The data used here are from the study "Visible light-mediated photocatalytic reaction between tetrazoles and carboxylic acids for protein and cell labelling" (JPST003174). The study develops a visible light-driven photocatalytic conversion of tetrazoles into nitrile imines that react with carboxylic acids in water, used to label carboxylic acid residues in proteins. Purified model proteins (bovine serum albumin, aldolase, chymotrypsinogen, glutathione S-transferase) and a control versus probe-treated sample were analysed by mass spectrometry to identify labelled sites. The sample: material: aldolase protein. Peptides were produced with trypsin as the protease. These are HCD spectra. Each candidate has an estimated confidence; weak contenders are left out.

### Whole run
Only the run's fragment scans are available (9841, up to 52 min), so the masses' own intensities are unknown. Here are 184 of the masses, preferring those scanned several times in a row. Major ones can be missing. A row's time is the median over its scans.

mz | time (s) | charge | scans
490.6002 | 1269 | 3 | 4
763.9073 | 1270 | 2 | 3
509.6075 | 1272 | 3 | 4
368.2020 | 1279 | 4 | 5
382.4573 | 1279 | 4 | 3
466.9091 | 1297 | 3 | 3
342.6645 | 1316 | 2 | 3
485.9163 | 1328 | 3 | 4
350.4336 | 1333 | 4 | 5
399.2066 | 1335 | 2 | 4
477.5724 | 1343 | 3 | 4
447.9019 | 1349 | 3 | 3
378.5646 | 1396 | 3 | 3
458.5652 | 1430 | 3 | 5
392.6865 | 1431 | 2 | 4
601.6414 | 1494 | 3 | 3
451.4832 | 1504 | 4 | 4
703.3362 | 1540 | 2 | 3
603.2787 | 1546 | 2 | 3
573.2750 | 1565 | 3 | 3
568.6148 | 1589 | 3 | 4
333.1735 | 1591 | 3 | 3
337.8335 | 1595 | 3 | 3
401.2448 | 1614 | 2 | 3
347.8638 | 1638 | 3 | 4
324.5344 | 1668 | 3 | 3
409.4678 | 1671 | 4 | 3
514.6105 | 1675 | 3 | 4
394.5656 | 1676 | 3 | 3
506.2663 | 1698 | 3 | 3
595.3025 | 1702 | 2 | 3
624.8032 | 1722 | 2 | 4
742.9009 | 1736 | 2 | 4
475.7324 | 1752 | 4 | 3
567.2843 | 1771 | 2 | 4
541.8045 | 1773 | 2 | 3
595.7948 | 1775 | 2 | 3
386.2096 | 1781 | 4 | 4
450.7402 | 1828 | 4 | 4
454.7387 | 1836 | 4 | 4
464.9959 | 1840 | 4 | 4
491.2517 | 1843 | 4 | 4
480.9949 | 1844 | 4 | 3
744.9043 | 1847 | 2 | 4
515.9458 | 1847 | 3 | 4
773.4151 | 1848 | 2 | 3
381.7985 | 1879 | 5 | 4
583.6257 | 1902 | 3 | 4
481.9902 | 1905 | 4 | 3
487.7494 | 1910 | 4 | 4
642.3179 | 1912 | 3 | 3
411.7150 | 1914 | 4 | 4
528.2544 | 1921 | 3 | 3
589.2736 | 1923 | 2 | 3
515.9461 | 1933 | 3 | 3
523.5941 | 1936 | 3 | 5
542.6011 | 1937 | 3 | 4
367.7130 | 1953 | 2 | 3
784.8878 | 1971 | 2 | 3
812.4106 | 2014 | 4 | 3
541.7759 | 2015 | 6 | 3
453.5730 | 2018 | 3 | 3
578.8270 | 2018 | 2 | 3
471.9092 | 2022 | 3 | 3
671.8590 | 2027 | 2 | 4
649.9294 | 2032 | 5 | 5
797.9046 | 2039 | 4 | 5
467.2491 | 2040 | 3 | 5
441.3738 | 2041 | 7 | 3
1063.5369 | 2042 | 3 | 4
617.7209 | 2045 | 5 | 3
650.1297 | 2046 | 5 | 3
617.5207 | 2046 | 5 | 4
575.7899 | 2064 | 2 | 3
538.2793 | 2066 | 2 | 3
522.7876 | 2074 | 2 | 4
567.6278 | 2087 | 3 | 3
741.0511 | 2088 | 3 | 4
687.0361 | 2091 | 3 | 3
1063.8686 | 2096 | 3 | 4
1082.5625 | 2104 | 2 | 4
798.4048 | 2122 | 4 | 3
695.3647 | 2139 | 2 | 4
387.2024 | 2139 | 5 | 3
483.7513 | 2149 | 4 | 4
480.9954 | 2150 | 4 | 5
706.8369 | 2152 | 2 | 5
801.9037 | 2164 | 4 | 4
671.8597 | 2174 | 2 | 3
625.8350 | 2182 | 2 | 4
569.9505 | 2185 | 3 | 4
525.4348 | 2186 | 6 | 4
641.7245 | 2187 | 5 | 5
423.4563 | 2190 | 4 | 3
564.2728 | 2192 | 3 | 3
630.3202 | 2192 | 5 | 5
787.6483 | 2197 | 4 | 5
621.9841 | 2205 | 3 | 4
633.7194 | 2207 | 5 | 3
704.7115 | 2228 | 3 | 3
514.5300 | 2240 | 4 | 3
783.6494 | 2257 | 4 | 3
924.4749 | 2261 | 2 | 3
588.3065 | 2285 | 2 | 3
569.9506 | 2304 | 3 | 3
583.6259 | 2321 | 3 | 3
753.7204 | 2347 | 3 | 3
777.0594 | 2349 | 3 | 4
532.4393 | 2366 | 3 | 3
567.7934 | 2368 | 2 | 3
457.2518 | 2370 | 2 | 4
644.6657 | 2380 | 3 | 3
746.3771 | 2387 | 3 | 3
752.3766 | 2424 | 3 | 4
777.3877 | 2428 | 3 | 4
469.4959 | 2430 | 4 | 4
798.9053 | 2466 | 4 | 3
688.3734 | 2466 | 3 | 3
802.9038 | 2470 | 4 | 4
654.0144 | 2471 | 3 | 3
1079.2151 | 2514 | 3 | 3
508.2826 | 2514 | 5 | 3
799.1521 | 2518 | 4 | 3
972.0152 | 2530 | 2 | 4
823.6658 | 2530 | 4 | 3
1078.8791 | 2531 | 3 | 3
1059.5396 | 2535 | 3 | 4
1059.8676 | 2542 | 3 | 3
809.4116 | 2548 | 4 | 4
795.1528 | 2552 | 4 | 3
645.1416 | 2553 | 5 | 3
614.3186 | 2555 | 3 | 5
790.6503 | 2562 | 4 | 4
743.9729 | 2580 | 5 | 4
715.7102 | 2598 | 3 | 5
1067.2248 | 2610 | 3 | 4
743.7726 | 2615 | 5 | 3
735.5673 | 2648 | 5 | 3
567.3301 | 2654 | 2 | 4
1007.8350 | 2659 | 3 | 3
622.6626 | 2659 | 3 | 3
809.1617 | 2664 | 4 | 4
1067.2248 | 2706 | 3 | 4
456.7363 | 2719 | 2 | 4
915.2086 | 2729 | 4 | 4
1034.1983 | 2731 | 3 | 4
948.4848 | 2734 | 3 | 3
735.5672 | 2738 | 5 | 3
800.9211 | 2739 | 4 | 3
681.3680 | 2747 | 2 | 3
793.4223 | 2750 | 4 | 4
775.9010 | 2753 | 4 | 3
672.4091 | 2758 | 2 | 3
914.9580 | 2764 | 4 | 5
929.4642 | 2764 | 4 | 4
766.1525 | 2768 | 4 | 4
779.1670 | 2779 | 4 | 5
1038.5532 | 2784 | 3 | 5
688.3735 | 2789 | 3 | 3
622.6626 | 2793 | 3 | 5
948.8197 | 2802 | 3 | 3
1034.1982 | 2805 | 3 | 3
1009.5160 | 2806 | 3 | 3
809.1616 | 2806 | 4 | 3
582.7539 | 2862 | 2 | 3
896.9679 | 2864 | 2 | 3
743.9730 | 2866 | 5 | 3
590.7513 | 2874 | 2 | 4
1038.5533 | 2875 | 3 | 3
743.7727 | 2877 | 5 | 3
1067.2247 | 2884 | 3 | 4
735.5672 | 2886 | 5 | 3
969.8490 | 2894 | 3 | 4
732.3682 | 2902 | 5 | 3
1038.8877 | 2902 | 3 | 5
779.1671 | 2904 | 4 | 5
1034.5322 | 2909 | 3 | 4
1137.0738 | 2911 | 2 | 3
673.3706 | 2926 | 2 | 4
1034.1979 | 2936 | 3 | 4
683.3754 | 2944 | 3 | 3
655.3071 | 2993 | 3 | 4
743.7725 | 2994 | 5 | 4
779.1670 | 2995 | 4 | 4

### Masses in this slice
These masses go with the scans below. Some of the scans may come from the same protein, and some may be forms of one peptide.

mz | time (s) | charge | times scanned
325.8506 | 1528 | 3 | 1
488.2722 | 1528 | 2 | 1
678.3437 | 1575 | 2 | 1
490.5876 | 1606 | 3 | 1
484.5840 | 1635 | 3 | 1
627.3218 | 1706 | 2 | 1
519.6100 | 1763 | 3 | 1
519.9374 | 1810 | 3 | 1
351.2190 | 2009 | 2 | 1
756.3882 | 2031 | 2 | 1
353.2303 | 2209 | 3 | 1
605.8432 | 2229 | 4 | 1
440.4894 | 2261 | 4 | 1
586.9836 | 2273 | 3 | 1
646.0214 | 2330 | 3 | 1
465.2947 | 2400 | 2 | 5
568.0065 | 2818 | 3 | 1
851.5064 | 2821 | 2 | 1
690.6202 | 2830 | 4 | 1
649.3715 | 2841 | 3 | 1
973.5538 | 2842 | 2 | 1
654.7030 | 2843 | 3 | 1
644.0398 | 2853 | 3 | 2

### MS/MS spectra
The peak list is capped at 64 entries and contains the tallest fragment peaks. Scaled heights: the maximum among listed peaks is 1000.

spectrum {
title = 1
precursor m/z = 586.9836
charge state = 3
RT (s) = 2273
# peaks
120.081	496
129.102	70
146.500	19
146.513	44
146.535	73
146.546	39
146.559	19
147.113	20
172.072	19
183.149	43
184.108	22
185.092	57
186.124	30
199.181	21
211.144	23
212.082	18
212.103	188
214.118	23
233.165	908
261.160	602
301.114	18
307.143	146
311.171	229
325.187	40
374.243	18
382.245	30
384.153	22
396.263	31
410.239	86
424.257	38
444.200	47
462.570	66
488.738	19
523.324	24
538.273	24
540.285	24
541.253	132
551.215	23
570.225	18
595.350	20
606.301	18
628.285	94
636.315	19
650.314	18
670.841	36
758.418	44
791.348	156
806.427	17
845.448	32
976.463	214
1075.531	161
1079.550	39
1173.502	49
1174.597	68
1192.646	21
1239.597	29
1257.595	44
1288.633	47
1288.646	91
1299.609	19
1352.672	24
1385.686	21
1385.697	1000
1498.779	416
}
Sequence: FIIPNVVK[Carbamidomethyl]YSPHC[Carbamidomethyl]K, 90%
Protein: L-lactate dehydrogenase A chain (LDHA, P13491)
What each peak is: 120.081 -> immonium F; 129.102 -> y1-H2O; 147.113 -> y1; 183.149 -> internal IP-CO; 184.108 -> internal PN-CO; 185.092 -> internal SP; 186.124 -> internal NV-CO; 211.144 -> internal IP; 212.103 -> internal PN; 214.118 -> internal NV; 233.165 -> a2; 261.160 -> b2; 307.143 -> y2; 311.171 -> internal PNV; 325.187 -> internal IPN; 374.243 -> b3; 410.239 -> internal PNVV; 424.257 -> internal IPNV; 444.200 -> y3; 462.570 -> y11^3; 488.738 -> y7^2; 538.273 -> y8^2; 541.253 -> y4; 595.350 -> internal PNVVK[Carbamidomethyl]; 628.285 -> y5; 636.315 -> y10-NH3^2; 758.418 -> internal PNVVK[Carbamidomethyl]Y; 791.348 -> y6; 806.427 -> y13^2; 976.463 -> y7; 1075.531 -> y8; 1174.597 -> y9; 1288.646 -> y10; 1385.697 -> y11; 1498.779 -> y12

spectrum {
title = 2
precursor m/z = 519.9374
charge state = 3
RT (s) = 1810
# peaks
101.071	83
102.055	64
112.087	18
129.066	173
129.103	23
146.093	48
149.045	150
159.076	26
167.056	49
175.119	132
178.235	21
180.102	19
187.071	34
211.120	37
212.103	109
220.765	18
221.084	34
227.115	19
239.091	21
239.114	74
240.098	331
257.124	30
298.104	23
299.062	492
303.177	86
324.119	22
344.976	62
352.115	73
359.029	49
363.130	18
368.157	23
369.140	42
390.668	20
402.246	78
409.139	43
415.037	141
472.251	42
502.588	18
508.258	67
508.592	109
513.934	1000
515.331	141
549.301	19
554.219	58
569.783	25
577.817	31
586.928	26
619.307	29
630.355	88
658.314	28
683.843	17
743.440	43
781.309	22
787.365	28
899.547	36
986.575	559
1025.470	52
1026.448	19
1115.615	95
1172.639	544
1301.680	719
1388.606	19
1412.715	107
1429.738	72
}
Sequence: QQEGESRLN[Deamidated]LVQR, 99%
Protein: L-lactate dehydrogenase A chain (LDHA, P13491) (or a close relative)
What each peak is: 101.071 -> a1; 102.055 -> immonium E; 112.087 -> immonium R-NH3; 159.076 -> internal EG-CO; 175.119 -> y1; 187.071 -> internal EG; 239.114 -> b2-H2O; 240.098 -> b2-NH3; 257.124 -> b2; 303.177 -> y2; 368.157 -> b3-H2O; 369.140 -> b3-NH3; 402.246 -> y3; 472.251 -> internal SRLN[Deamidated]; 513.934 -> p-H2O^3; 515.331 -> y4; 549.301 -> y9-H2O^2; 554.219 -> b5-H2O; 569.783 -> b10-H2O^2; 577.817 -> y10-H2O^2; 619.307 -> b11-H2O^2; 630.355 -> y5; 743.440 -> y6; 899.547 -> y7; 986.575 -> y8; 1025.470 -> b9-H2O; 1026.448 -> b9-NH3; 1115.615 -> y9; 1172.639 -> y10; 1301.680 -> y11; 1412.715 -> y12-NH3; 1429.738 -> y12

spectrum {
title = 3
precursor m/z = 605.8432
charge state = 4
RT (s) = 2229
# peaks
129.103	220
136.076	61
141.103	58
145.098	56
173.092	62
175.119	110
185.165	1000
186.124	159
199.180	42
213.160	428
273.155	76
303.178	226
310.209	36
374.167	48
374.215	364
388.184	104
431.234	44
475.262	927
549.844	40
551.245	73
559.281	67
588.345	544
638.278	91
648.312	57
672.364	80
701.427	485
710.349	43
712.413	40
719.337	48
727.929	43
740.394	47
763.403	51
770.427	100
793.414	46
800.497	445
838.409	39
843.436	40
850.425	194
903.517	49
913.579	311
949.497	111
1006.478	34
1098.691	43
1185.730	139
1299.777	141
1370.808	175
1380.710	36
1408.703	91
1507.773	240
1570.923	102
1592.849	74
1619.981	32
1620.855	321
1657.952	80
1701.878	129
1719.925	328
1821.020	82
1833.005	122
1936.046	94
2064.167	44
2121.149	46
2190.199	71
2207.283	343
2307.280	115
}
Sequence: IVSGKDYSVTANSK[Carbamidomethyl]LVIITAGAR, 90%
Protein: L-lactate dehydrogenase A chain (LDHA, P13491)
What each peak is: 136.076 -> immonium Y; 145.098 -> internal TA-CO; 173.092 -> internal TA; 175.119 -> y1; 185.165 -> a2; 186.124 -> internal GK; 213.160 -> b2; 273.155 -> internal SK[Carbamidomethyl]; 303.178 -> y3; 374.167 -> internal TANS; 374.215 -> y4; 388.184 -> internal SGKD; 475.262 -> y5; 549.844 -> y10^2; 588.345 -> y6; 701.427 -> y7; 763.403 -> b7; 800.497 -> y8; 850.425 -> b8; 913.579 -> y9; 949.497 -> b9; 1098.691 -> y10; 1185.730 -> y11; 1299.777 -> y12; 1370.808 -> y13; 1507.773 -> b14; 1570.923 -> y15; 1620.855 -> b15; 1657.952 -> y16; 1719.925 -> b16; 1821.020 -> y17; 1833.005 -> b17; 1936.046 -> y18; 2121.149 -> y20; 2190.199 -> y21-H2O; 2307.280 -> y22

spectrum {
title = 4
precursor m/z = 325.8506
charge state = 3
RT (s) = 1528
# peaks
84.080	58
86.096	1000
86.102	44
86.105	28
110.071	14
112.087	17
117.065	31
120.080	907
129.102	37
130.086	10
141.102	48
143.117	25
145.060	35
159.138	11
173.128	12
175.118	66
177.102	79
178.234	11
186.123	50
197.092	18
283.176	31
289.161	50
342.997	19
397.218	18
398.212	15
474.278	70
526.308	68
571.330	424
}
Sequence: ISGFPK[Carbamidomethyl]NR, 90%
Protein: L-lactate dehydrogenase A chain (LDHA, P13491)
What each peak is: 86.096 -> immonium L/I; 112.087 -> immonium R-NH3; 117.065 -> internal SG-CO; 120.080 -> immonium F; 145.060 -> internal SG; 173.128 -> a2; 175.118 -> y1; 283.176 -> internal PK[Carbamidomethyl]; 289.161 -> y2; 397.218 -> internal PK[Carbamidomethyl]N; 474.278 -> y3; 571.330 -> y4

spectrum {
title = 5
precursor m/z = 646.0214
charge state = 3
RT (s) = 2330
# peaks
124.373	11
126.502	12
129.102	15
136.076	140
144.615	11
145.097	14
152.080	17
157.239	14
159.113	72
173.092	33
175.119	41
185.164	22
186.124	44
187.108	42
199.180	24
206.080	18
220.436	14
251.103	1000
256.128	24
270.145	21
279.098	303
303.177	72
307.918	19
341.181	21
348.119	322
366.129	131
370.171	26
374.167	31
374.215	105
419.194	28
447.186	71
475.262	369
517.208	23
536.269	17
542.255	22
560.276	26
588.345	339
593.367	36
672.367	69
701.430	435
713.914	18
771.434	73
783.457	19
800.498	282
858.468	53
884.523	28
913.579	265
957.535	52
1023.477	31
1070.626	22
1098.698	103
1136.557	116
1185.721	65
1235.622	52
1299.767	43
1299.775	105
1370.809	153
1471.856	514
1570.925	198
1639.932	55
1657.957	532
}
Relative to scan 3, the neutral mass is about 484.30 Da lighter. Shared peaks include that scan's y8, y9, y10, y11, y12, y13, y15 and y16. Shifted by that mass: scan 3's b7 to 279.098 (b2 here), b8 to 366.129 (b3 here), b14 to 1023.477 (b9 here), b15 to 1136.557 (b10 here), b16 to 1235.622 (b11 here).
Sequence: DYSVTANSK[Carbamidomethyl]LVIITAGAR, 90%
Protein: L-lactate dehydrogenase A chain (LDHA, P13491)
What each peak is: 136.076 -> immonium Y; 145.097 -> internal TA-CO; 159.113 -> internal SV-CO; 173.092 -> internal TA; 175.119 -> y1; 187.108 -> internal SV; 251.103 -> a2; 279.098 -> b2; 303.177 -> y3; 348.119 -> b3-H2O; 366.129 -> b3; 374.167 -> internal TANS; 374.215 -> y4; 447.186 -> b4-H2O; 475.262 -> y5; 588.345 -> y6; 593.367 -> y11^2; 701.430 -> y7; 800.498 -> y8; 913.579 -> y9; 1023.477 -> b9; 1098.698 -> y10; 1136.557 -> b10; 1185.721 -> y11; 1235.622 -> b11; 1299.775 -> y12; 1370.809 -> y13; 1471.856 -> y14; 1570.925 -> y15; 1657.957 -> y16

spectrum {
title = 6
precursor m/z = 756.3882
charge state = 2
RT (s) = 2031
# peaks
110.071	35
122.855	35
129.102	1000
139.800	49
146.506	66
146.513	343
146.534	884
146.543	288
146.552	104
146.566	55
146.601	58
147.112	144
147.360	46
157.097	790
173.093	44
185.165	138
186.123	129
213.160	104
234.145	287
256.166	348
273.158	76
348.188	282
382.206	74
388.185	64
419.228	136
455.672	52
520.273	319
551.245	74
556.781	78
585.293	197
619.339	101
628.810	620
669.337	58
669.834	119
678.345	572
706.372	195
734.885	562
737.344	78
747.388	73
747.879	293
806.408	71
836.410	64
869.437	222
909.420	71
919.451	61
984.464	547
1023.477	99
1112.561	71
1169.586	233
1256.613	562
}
Sequence: [Carbamyl]-IVSGKDYSVTANSK, 90%
Protein: L-lactate dehydrogenase A chain (LDHA, P13491)
What each peak is: 129.102 -> a1; 147.112 -> y1; 157.097 -> b1; 173.093 -> internal TA; 186.123 -> internal GK; 234.145 -> y2; 256.166 -> b2; 273.158 -> internal SGK; 348.188 -> y3; 382.206 -> b4-H2O; 388.185 -> internal SGKD; 419.228 -> y4; 520.273 -> y5; 556.781 -> y10^2; 585.293 -> y11^2; 619.339 -> y6; 628.810 -> y12^2; 669.337 -> y13-H2O^2; 669.834 -> y13-NH3^2; 678.345 -> y13^2; 706.372 -> y7; 747.388 -> p-H2O^2; 747.879 -> p-NH3^2; 806.408 -> b7; 869.437 -> y8; 984.464 -> y9; 1112.561 -> y10; 1169.586 -> y11; 1256.613 -> y12

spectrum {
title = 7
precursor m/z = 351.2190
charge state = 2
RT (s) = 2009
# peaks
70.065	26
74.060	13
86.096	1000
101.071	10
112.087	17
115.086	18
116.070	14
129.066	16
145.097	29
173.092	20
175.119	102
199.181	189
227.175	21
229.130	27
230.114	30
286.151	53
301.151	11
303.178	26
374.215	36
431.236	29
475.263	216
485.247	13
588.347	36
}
Compared with scan 5, the neutral mass is about 1234.62 Da lighter. Recurring here: that scan's y1, y3, y4, y5 and y6.
Sequence: IITAGAR, 99%
Protein: L-lactate dehydrogenase A chain (LDHA, P13491) (or a close relative)
What each peak is: 74.060 -> immonium T; 86.096 -> immonium L/I; 101.071 -> internal AG-CO; 112.087 -> immonium R-NH3; 129.066 -> internal AG; 145.097 -> internal TA-CO; 173.092 -> internal TA; 175.119 -> y1; 199.181 -> a2; 227.175 -> b2; 229.130 -> y2-NH3; 230.114 -> internal TAG; 286.151 -> y3-NH3; 301.151 -> internal TAGA; 303.178 -> y3; 374.215 -> y4; 475.263 -> y5; 588.347 -> y6

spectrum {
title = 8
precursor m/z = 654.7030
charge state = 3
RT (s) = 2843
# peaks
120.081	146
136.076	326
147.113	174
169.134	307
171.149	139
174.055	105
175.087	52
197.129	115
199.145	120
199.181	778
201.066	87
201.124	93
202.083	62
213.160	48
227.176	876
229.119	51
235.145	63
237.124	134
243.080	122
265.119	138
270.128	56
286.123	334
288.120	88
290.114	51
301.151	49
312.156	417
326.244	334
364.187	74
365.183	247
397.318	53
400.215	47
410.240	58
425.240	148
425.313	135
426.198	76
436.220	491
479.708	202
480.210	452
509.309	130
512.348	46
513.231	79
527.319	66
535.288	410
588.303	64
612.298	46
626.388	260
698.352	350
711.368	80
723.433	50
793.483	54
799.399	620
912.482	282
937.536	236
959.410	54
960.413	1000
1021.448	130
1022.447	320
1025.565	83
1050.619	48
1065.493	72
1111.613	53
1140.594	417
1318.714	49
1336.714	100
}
Sequence: LLVVSNPVDILTYVAW[Dioxidation]K, 80% / LIVVSNPVDILTYVAW[Dioxidation]K, 10%
The I/L forms fit the peaks equally well.
Protein: L-lactate dehydrogenase A chain (LDHA, P13491) (or a close relative)
What each peak is, taking the likeliest candidate: 136.076 -> immonium Y; 147.113 -> y1; 169.134 -> internal PV-CO; 171.149 -> internal VV-CO; 197.129 -> internal PV; 199.145 -> internal VV; 199.181 -> a2; 201.124 -> internal DI-CO; 202.083 -> internal SN; 213.160 -> internal LV; 227.176 -> b2; 229.119 -> internal DI; 237.124 -> internal TY-CO; 265.119 -> internal TY; 290.114 -> internal AW[Dioxidation]; 301.151 -> internal VSN; 312.156 -> internal PVD; 326.244 -> b3; 364.187 -> internal TYV; 365.183 -> y2; 397.318 -> a4; 425.240 -> internal PVDI; 425.313 -> b4; 426.198 -> internal NPVD; 436.220 -> y3; 512.348 -> b5; 535.288 -> y4; 626.388 -> b6; 698.352 -> y5; 799.399 -> y6; 912.482 -> y7; 937.536 -> b9; 1025.565 -> y8; 1050.619 -> b10; 1140.594 -> y9; 1318.714 -> y11-H2O; 1336.714 -> y11

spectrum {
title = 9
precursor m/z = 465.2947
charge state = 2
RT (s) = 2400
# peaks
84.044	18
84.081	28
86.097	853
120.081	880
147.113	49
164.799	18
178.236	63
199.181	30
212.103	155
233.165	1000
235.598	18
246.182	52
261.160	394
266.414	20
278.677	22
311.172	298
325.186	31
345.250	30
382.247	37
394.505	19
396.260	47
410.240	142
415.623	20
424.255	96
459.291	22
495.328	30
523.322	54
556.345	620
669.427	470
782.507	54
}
Compared with scan 1, this peptide measures about 829.35 Da lighter. Recurring here: that scan's b2 and y1. Moved by the same mass: scan 1's y8 to 246.182 (y2 here), y9 to 345.250 (y3 here), y10 to 459.291 (y4 here), y11 to 556.345 (y5 here), y12 to 669.427 (y6 here).
Sequence: FIIPNVVK, 99%
Protein: L-lactate dehydrogenase A chain (LDHA, P13491)
What each peak is: 84.081 -> immonium K-NH3; 86.097 -> immonium L/I; 120.081 -> immonium F; 147.113 -> y1; 212.103 -> internal PN; 233.165 -> a2; 246.182 -> y2; 261.160 -> b2; 278.677 -> y5^2; 311.172 -> internal PNV; 325.186 -> internal IPN; 345.250 -> y3; 410.240 -> internal PNVV; 424.255 -> internal IPNV; 459.291 -> y4; 556.345 -> y5; 669.427 -> y6; 782.507 -> y7

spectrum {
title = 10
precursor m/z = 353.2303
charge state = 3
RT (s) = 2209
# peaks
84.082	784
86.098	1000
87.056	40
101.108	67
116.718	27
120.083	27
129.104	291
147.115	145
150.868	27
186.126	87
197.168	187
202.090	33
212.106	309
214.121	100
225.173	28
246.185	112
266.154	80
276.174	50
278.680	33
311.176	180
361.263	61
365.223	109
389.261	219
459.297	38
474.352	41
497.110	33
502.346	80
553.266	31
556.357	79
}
Compared with scan 9, this peptide measures about 128.09 Da heavier. Recurring here: that scan's y1, y2, y4, y5 and y5^2. Shifted by that mass: that scan's b2 to 389.261 (b3 here).
Sequence: KFIIPNVVK, 99%
Protein: L-lactate dehydrogenase A chain (LDHA, P13491)
What each peak is: 84.082 -> immonium K-NH3; 86.098 -> immonium L/I; 87.056 -> immonium N; 101.108 -> a1; 120.083 -> immonium F; 129.104 -> y1-H2O; 147.115 -> y1; 186.126 -> b3-H2O^2; 212.106 -> internal PN; 214.121 -> internal NV; 246.185 -> y2; 276.174 -> b2; 278.680 -> y5^2; 311.176 -> internal PNV; 361.263 -> a3; 389.261 -> b3; 459.297 -> y4; 474.352 -> a4; 502.346 -> b4; 556.357 -> y5

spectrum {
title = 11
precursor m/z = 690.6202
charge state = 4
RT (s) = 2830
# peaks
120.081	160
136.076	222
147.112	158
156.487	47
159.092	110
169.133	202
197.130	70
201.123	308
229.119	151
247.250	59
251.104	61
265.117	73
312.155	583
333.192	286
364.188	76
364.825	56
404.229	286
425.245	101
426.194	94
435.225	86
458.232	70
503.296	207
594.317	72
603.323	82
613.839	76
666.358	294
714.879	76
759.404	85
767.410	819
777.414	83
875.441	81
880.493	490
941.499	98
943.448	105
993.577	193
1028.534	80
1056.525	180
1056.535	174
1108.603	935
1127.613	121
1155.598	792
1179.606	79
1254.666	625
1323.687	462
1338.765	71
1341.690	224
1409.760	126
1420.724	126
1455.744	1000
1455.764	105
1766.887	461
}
Sequence: [Carbamidomethyl]-YSPHC[Carbamidomethyl]KLLVVSNPVDILTYVAWK, 35% / YSPH[Carbamidomethyl]C[Carbamidomethyl]KLLVVSNPVDILTYVAWK, 25% / YSPHC[Carbamidomethyl]K[Carbamidomethyl]LLVVSNPVDILTYVAWK, 15%
Too few site-determining ions to place the modification firmly.
Protein: L-lactate dehydrogenase A chain (LDHA, P13491), if the peptide is right
What each peak is, taking the likeliest candidate: 136.076 -> immonium Y; 147.112 -> y1; 159.092 -> immonium W; 169.133 -> internal PV-CO; 197.130 -> internal PV; 201.123 -> internal DI-CO; 229.119 -> internal DI; 265.117 -> internal TY; 312.155 -> internal PVD; 333.192 -> y2; 364.188 -> internal TYV; 404.229 -> y3; 426.194 -> internal HC[Carbamidomethyl]K; 435.225 -> internal TYVA; 503.296 -> y4; 613.839 -> y21^4; 666.358 -> y5; 767.410 -> y6; 875.441 -> b15-NH3^2; 880.493 -> y7; 943.448 -> b7; 993.577 -> y8; 1028.534 -> a8; 1056.525 -> b8; 1108.603 -> y9; 1155.598 -> b9; 1254.666 -> b10; 1323.687 -> b11-H2O; 1341.690 -> b11; 1455.744 -> b12; 1766.887 -> b15

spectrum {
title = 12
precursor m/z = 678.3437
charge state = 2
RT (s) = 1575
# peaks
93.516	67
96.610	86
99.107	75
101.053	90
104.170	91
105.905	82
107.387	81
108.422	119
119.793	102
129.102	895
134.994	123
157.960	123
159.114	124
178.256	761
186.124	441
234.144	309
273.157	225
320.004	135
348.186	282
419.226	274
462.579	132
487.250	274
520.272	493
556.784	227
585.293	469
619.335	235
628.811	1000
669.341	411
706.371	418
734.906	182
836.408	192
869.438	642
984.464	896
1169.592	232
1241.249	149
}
Relative to scan 6, the neutral mass is about 156.09 Da lighter. Shared peaks include that scan's y6, y7, y8, y9, y10^2, y11, y11^2 and y12^2.
Sequence: VSGKDYSVTANSK, 99%
Protein: L-lactate dehydrogenase A chain (LDHA, P13491)
What each peak is: 129.102 -> y1-H2O; 159.114 -> a2; 186.124 -> internal GK; 234.144 -> y2; 273.157 -> internal SGK; 348.186 -> y3; 419.226 -> y4; 487.250 -> b5; 520.272 -> y5; 556.784 -> y10^2; 585.293 -> y11^2; 619.335 -> y6; 628.811 -> y12^2; 669.341 -> p-H2O^2; 706.371 -> y7; 836.408 -> b8; 869.438 -> y8; 984.464 -> y9; 1169.592 -> y11

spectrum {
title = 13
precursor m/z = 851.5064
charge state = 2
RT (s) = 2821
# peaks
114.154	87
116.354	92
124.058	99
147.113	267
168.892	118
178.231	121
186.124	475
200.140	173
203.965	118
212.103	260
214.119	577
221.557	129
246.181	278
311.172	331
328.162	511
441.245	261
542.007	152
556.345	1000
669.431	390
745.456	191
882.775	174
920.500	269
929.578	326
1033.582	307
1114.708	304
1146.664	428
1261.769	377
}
Compared with scan 10, this peptide measures about 644.33 Da heavier. Recurring here: scan 10's y1, y2 and y5. Moved by the same mass: scan 10's b2 to 920.500 (b7 here), b3 to 1033.582 (b8 here), b4 to 1146.664 (b9 here).
Sequence: NVNIFK[Carbamidomethyl]FIIPNVVK, 90%
Protein: L-lactate dehydrogenase A chain (LDHA, P13491)
What each peak is: 147.113 -> y1; 186.124 -> a2; 212.103 -> internal PN; 214.119 -> b2; 246.181 -> y2; 311.172 -> internal PNV; 328.162 -> b3; 441.245 -> b4; 556.345 -> y5; 669.431 -> y6; 920.500 -> b7; 929.578 -> y8; 1033.582 -> b8; 1114.708 -> y9; 1146.664 -> b9; 1261.769 -> y10

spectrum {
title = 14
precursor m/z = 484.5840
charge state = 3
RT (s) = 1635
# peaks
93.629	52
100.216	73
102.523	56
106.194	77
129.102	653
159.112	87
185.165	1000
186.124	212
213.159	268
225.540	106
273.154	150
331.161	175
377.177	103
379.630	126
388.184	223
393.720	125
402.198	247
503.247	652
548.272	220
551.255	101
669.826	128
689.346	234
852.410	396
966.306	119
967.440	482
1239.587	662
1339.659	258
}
Relative to scan 3, the neutral mass is about 968.61 Da lighter. The peaks in common include that scan's b2. Moved by the same mass: scan 3's y12 to 331.161 (y3 here), y13 to 402.198 (y4 here), y16 to 689.346 (y7 here), y17 to 852.410 (y8 here), y18 to 967.440 (y9 here).
Sequence: IVSGKDYSVTAN[Ammonia-loss]SK, 70%
Protein: L-lactate dehydrogenase A chain (LDHA, P13491), if the peptide is right
What each peak is: 129.102 -> y1-H2O; 185.165 -> a2; 186.124 -> internal GK; 213.159 -> b2; 273.154 -> internal SGK; 331.161 -> y3; 388.184 -> internal SGKD; 402.198 -> y4; 503.247 -> y5; 548.272 -> y10^2; 669.826 -> y13^2; 689.346 -> y7; 852.410 -> y8; 967.440 -> y9; 1239.587 -> y12

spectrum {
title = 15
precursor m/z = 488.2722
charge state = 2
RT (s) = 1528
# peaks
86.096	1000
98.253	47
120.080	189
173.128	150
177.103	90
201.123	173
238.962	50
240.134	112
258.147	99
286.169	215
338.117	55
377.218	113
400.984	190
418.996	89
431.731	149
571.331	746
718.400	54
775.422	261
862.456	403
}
Sequence: ISGFPK[Carbamidomethyl]NR, 70%
Protein: L-lactate dehydrogenase A chain (LDHA, P13491), if the peptide is right
What each peak is: 86.096 -> immonium L/I; 120.080 -> immonium F; 173.128 -> a2; 201.123 -> b2; 240.134 -> b3-H2O; 258.147 -> b3; 286.169 -> y4^2; 431.731 -> y7^2; 571.331 -> y4; 718.400 -> y5; 775.422 -> y6; 862.456 -> y7

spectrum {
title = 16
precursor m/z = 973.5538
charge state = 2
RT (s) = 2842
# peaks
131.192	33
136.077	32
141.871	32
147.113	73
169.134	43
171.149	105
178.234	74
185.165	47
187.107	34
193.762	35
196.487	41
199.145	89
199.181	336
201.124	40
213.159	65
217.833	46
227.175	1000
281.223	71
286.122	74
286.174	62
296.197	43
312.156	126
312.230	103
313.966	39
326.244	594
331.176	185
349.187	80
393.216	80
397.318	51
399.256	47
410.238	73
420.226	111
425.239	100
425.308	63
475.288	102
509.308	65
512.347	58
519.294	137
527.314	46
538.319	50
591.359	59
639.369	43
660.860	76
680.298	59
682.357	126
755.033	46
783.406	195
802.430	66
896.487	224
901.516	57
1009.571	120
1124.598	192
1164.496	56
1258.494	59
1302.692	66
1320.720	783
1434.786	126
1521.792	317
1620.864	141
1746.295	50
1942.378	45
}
Sequence: LLVVSNPVDILTYVAW[Oxidation]K, 80% / LIVVSNPVDILTYVAW[Oxidation]K, 10%
The I/L forms fit the peaks equally well.
Protein: L-lactate dehydrogenase A chain (LDHA, P13491) (or a close relative)
What each peak is, taking the likeliest candidate: 136.077 -> immonium Y; 147.113 -> y1; 171.149 -> internal VV-CO; 185.165 -> internal LV-CO; 187.107 -> internal VS; 199.145 -> internal VV; 199.181 -> a2; 213.159 -> internal LV; 227.175 -> b2; 286.174 -> internal VVS; 312.156 -> internal PVD; 312.230 -> internal LVV; 326.244 -> b3; 331.176 -> y2-H2O; 349.187 -> y2; 397.318 -> a4; 420.226 -> y3; 425.239 -> internal PVDI; 425.308 -> b4; 512.347 -> b5; 519.294 -> y4; 639.369 -> internal PVDILT; 660.860 -> y11^2; 682.357 -> y5; 783.406 -> y6; 802.430 -> y14-NH3^2; 896.487 -> y7; 1009.571 -> y8; 1124.598 -> y9; 1320.720 -> y11; 1521.792 -> y13; 1620.864 -> y14

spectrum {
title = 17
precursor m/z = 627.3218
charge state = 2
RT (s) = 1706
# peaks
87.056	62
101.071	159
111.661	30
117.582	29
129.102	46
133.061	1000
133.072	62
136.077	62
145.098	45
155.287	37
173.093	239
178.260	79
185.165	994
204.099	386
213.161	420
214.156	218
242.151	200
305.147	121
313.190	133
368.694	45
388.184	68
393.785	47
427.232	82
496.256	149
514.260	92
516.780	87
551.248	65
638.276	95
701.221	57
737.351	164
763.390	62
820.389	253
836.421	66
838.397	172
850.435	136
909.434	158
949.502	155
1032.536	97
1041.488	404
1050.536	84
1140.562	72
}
Against scan 3, this peptide measures about 1166.71 Da lighter. Shared peaks include scan 3's b2, b8 and b9. Moved by the same mass: scan 3's y12 to 133.061 (y1 here), y13 to 204.099 (y2 here), y22 to 1140.562 (y11 here).
Sequence: IVSGKDYSVTAN, 99%
Protein: L-lactate dehydrogenase A chain (LDHA, P13491)
What each peak is: 87.056 -> immonium N; 133.061 -> y1; 136.077 -> immonium Y; 145.098 -> internal TA-CO; 173.093 -> internal TA; 185.165 -> a2; 204.099 -> y2; 213.161 -> b2; 305.147 -> y3; 388.184 -> internal SGKD; 850.435 -> b8; 949.502 -> b9; 1032.536 -> b10-H2O; 1041.488 -> y10; 1140.562 -> y11

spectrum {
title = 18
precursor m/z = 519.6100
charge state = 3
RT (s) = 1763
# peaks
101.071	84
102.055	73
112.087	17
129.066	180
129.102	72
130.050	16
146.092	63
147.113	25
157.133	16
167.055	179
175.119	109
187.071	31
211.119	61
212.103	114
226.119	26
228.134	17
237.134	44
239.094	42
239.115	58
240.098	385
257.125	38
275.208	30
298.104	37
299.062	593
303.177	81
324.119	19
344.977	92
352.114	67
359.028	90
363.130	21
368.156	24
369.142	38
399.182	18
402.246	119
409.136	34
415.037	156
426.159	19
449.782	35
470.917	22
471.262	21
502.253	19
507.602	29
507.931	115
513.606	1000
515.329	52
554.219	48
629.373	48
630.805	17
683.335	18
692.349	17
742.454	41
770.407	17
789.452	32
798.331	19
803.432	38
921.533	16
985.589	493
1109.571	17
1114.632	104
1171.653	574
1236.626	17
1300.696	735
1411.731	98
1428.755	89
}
Against scan 2, the neutral mass is about 0.98 Da lighter. Recurring here: scan 2's b2, y1, y2, y3 and y4. Shifted by that mass: scan 2's y5 to 629.373, y6 to 742.454, y8 to 985.589, y9 to 1114.632, y10 to 1171.653.
Sequence: QQEGESRLNLVQR, 99%
Protein: L-lactate dehydrogenase A chain (LDHA, P13491) (or a close relative)
What each peak is: 101.071 -> a1; 102.055 -> immonium E; 112.087 -> immonium R-NH3; 175.119 -> y1; 187.071 -> internal EG; 228.134 -> internal LN; 239.115 -> b2-H2O; 240.098 -> b2-NH3; 257.125 -> b2; 303.177 -> y2; 368.156 -> b3-H2O; 369.142 -> b3-NH3; 399.182 -> b7-H2O^2; 402.246 -> y3; 426.159 -> b4-NH3; 449.782 -> y7^2; 513.606 -> p-H2O^3; 515.329 -> y4; 554.219 -> b5-H2O; 629.373 -> y5; 683.335 -> b12-NH3^2; 742.454 -> y6; 798.331 -> b7-NH3; 985.589 -> y8; 1114.632 -> y9; 1171.653 -> y10; 1236.626 -> b11-H2O; 1300.696 -> y11; 1411.731 -> y12-NH3; 1428.755 -> y12

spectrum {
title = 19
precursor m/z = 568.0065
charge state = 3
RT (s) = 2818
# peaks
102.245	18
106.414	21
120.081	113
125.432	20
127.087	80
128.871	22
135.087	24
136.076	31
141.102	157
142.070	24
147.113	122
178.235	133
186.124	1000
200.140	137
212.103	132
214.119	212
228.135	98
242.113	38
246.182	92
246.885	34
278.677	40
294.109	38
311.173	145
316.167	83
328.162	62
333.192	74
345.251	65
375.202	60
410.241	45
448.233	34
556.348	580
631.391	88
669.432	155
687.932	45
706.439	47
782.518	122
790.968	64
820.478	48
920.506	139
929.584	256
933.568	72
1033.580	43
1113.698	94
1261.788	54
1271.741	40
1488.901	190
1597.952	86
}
The same neutral mass as scan 13, in a different charge state and at about the same time. Recurring here: scan 13's b3, b7, b8, y1, y2, y5, y6 and y8.
Sequence: NVNIFK[Carbamidomethyl]FIIPNVVK, 75%
Protein: L-lactate dehydrogenase A chain (LDHA, P13491), if the peptide is right
What each peak is: 120.081 -> immonium F; 147.113 -> y1; 186.124 -> a2; 200.140 -> internal NI-CO; 212.103 -> internal PN; 214.119 -> b2; 228.135 -> internal NI; 246.182 -> y2; 278.677 -> y5^2; 311.173 -> internal PNV; 328.162 -> b3; 333.192 -> internal FK[Carbamidomethyl]; 345.251 -> y3; 375.202 -> internal NIF; 410.241 -> internal PNVV; 556.348 -> y5; 631.391 -> y10^2; 669.432 -> y6; 687.932 -> y11^2; 782.518 -> y7; 920.506 -> b7; 929.584 -> y8; 1033.580 -> b8; 1488.901 -> y12

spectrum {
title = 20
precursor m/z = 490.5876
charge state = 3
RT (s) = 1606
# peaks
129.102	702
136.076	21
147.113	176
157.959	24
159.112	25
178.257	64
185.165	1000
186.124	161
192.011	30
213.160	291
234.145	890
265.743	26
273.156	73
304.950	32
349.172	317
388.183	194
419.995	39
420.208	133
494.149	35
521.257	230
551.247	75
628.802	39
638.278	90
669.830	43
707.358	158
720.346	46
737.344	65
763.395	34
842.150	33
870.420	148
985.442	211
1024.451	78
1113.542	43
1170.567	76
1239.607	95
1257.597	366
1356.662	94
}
Relative to scan 17, this peptide measures about 216.11 Da heavier. Shared peaks include scan 17's b2. Shifted by that mass: that scan's y1 to 349.172 (y3 here), y2 to 420.208 (y4 here), y3 to 521.257 (y5 here), y10 to 1257.597 (y12 here), y11 to 1356.662 (y13 here).
Sequence: IVSGKDYSVTAN[Deamidated]SK, 99%
Protein: L-lactate dehydrogenase A chain (LDHA, P13491)
What each peak is: 129.102 -> y1-H2O; 136.076 -> immonium Y; 147.113 -> y1; 185.165 -> a2; 186.124 -> internal GK; 213.160 -> b2; 234.145 -> y2; 273.156 -> internal SGK; 349.172 -> y3; 388.183 -> internal SGKD; 420.208 -> y4; 521.257 -> y5; 669.830 -> y13-H2O^2; 707.358 -> y7; 763.395 -> b7; 870.420 -> y8; 985.442 -> y9; 1113.542 -> y10; 1170.567 -> y11; 1257.597 -> y12; 1356.662 -> y13

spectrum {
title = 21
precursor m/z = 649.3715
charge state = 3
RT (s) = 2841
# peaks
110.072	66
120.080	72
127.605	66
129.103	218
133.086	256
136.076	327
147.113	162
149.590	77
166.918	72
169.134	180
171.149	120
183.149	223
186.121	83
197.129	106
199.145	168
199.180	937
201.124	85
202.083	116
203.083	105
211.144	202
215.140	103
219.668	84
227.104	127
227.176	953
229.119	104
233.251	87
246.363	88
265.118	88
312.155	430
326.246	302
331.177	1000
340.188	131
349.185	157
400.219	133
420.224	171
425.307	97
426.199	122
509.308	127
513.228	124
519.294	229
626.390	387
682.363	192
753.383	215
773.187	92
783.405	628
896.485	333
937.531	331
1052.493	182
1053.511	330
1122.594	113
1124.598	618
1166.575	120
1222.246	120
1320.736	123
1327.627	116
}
Sequence: LLVVSNPVDILTYVAW[Oxidation]K, 80% / LIVVSNPVDILTYVAW[Oxidation]K, 10%
The I/L forms fit the peaks equally well.
Protein: L-lactate dehydrogenase A chain (LDHA, P13491) (or a close relative)
What each peak is, taking the likeliest candidate: 129.103 -> y1-H2O; 136.076 -> immonium Y; 147.113 -> y1; 169.134 -> internal PV-CO; 171.149 -> internal VV-CO; 197.129 -> internal PV; 199.145 -> internal VV; 199.180 -> a2; 201.124 -> internal DI-CO; 202.083 -> internal SN; 215.140 -> internal LT; 227.176 -> b2; 229.119 -> internal DI; 265.118 -> internal TY; 312.155 -> internal PVD; 326.246 -> b3; 331.177 -> y2-H2O; 349.185 -> y2; 400.219 -> internal VVSN; 420.224 -> y3; 425.307 -> b4; 426.199 -> internal NPVD; 519.294 -> y4; 626.390 -> b6; 682.363 -> y5; 783.405 -> y6; 896.485 -> y7; 937.531 -> b9; 1124.598 -> y9; 1320.736 -> y11

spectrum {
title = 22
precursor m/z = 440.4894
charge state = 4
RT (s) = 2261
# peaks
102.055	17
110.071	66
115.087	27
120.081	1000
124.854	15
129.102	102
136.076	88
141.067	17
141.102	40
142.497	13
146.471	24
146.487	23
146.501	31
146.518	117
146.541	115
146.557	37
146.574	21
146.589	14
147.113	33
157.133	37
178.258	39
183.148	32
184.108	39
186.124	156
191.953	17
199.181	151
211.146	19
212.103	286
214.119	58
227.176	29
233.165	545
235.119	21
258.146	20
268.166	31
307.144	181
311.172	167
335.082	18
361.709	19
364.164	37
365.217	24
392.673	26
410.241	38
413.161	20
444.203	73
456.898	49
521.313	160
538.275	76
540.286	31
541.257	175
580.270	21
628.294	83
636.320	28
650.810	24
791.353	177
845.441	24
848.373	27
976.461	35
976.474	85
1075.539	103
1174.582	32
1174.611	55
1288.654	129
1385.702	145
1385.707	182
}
The same neutral mass as scan 1, at another charge and at about the same time. Shared peaks include that scan's y5, y6, y7, y8, y8^2, y9, y10 and y11.
Sequence: FIIPNVVK[Carbamidomethyl]YSPHC[Carbamidomethyl]K, 75%
Protein: L-lactate dehydrogenase A chain (LDHA, P13491), if the peptide is right
What each peak is: 110.071 -> immonium H; 120.081 -> immonium F; 129.102 -> y1-H2O; 136.076 -> immonium Y; 147.113 -> y1; 183.148 -> internal IP-CO; 184.108 -> internal PN-CO; 186.124 -> internal NV-CO; 199.181 -> internal II-CO; 211.146 -> internal IP; 212.103 -> internal PN; 214.119 -> internal NV; 227.176 -> internal II; 233.165 -> a2; 235.119 -> internal PH; 307.144 -> y2; 311.172 -> internal PNV; 410.241 -> internal PNVV; 444.203 -> y3; 538.275 -> y8^2; 541.257 -> y4; 628.294 -> y5; 636.320 -> y10-NH3^2; 791.353 -> y6; 976.461 -> y7; 1075.539 -> y8; 1174.611 -> y9; 1288.654 -> y10; 1385.702 -> y11

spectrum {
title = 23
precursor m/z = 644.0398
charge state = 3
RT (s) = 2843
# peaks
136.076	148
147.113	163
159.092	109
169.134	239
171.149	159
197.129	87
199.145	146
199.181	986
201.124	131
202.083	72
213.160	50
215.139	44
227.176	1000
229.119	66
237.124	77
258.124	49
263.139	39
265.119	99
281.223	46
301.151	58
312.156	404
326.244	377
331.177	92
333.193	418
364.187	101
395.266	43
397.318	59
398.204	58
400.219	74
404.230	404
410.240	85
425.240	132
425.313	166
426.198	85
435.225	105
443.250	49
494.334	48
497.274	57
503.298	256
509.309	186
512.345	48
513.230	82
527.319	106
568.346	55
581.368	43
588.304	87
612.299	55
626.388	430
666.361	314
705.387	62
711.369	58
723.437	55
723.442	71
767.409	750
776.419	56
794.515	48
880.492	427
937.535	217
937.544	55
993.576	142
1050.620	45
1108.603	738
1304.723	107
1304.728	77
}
Sequence: LLVVSNPVDILTYVAWK, 95%
Protein: L-lactate dehydrogenase A chain (LDHA, P13491) (or a close relative)
What each peak is: 136.076 -> immonium Y; 147.113 -> y1; 159.092 -> immonium W; 169.134 -> internal PV-CO; 171.149 -> internal VV-CO; 197.129 -> internal PV; 199.145 -> internal VV; 199.181 -> a2; 201.124 -> internal DI-CO; 202.083 -> internal SN; 213.160 -> internal LV; 215.139 -> internal LT; 227.176 -> b2; 229.119 -> internal DI; 237.124 -> internal TY-CO; 258.124 -> internal AW; 263.139 -> internal YV; 265.119 -> internal TY; 301.151 -> internal VSN; 312.156 -> internal PVD; 326.244 -> b3; 333.193 -> y2; 364.187 -> internal TYV; 397.318 -> a4; 398.204 -> internal VSNP; 400.219 -> internal VVSN; 404.230 -> y3; 425.240 -> internal PVDI; 425.313 -> b4; 426.198 -> internal NPVD; 435.225 -> internal TYVA; 443.250 -> internal DILT; 494.334 -> b5-H2O; 503.298 -> y4; 512.345 -> b5; 626.388 -> b6; 666.361 -> y5; 723.442 -> b7; 767.409 -> y6; 880.492 -> y7; 937.535 -> b9; 993.576 -> y8; 1050.620 -> b10; 1108.603 -> y9; 1304.723 -> y11

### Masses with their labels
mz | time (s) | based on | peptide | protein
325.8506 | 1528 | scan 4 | ISGFPK[Carbamidomethyl]NR | LDHA
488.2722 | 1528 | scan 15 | ISGFPK[Carbamidomethyl]NR (uncertain) | LDHA, if the peptide is right
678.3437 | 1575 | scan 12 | VSGKDYSVTANSK | LDHA
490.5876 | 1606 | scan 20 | IVSGKDYSVTAN[Deamidated]SK | LDHA
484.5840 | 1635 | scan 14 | IVSGKDYSVTAN[Ammonia-loss]SK (uncertain) | LDHA, if the peptide is right
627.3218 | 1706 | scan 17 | IVSGKDYSVTAN | LDHA
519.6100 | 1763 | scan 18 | QQEGESRLNLVQR | LDHA (or a close relative)
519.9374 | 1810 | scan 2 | QQEGESRLN[Deamidated]LVQR | LDHA (or a close relative)
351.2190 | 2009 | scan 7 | IITAGAR | LDHA (or a close relative)
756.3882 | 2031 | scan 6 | [Carbamyl]-IVSGKDYSVTANSK | LDHA
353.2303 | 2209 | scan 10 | KFIIPNVVK | LDHA
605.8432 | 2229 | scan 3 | IVSGKDYSVTANSK[Carbamidomethyl]LVIITAGAR | LDHA
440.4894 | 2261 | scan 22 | FIIPNVVK[Carbamidomethyl]YSPHC[Carbamidomethyl]K (uncertain) | LDHA, if the peptide is right
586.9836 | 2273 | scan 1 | FIIPNVVK[Carbamidomethyl]YSPHC[Carbamidomethyl]K | LDHA
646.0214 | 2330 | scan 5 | DYSVTANSK[Carbamidomethyl]LVIITAGAR | LDHA
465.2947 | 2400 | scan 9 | FIIPNVVK | LDHA
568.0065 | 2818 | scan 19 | NVNIFK[Carbamidomethyl]FIIPNVVK (uncertain) | LDHA, if the peptide is right
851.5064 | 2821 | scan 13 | NVNIFK[Carbamidomethyl]FIIPNVVK | LDHA
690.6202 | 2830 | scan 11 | [Carbamidomethyl]-YSPHC[Carbamidomethyl]KLLVVSNPVDILTYVAWK (only a guess) | LDHA, if the peptide is right
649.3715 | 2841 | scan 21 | LLVVSNPVDILTYVAW[Oxidation]K (I or L uncertain) | LDHA (or a close relative)
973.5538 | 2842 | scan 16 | LLVVSNPVDILTYVAW[Oxidation]K (I or L uncertain) | LDHA (or a close relative)
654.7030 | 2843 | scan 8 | LLVVSNPVDILTYVAW[Dioxidation]K (I or L uncertain) | LDHA (or a close relative)
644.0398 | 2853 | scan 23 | LLVVSNPVDILTYVAWK | LDHA (or a close relative)

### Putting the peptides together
- Scans 1, 2, 3, 4, 5, 6, 7, 8, 9, 10, 12, 13, 16, 17, 18, 20, 21 and 23: 13 peptides of L-lactate dehydrogenase A chain (LDHA, P13491). These scans cover residues 77-157 of its 332 residues. 3 of the peptides could also come from a close relative. Scans 11, 14, 15, 19 and 22 may belong here too.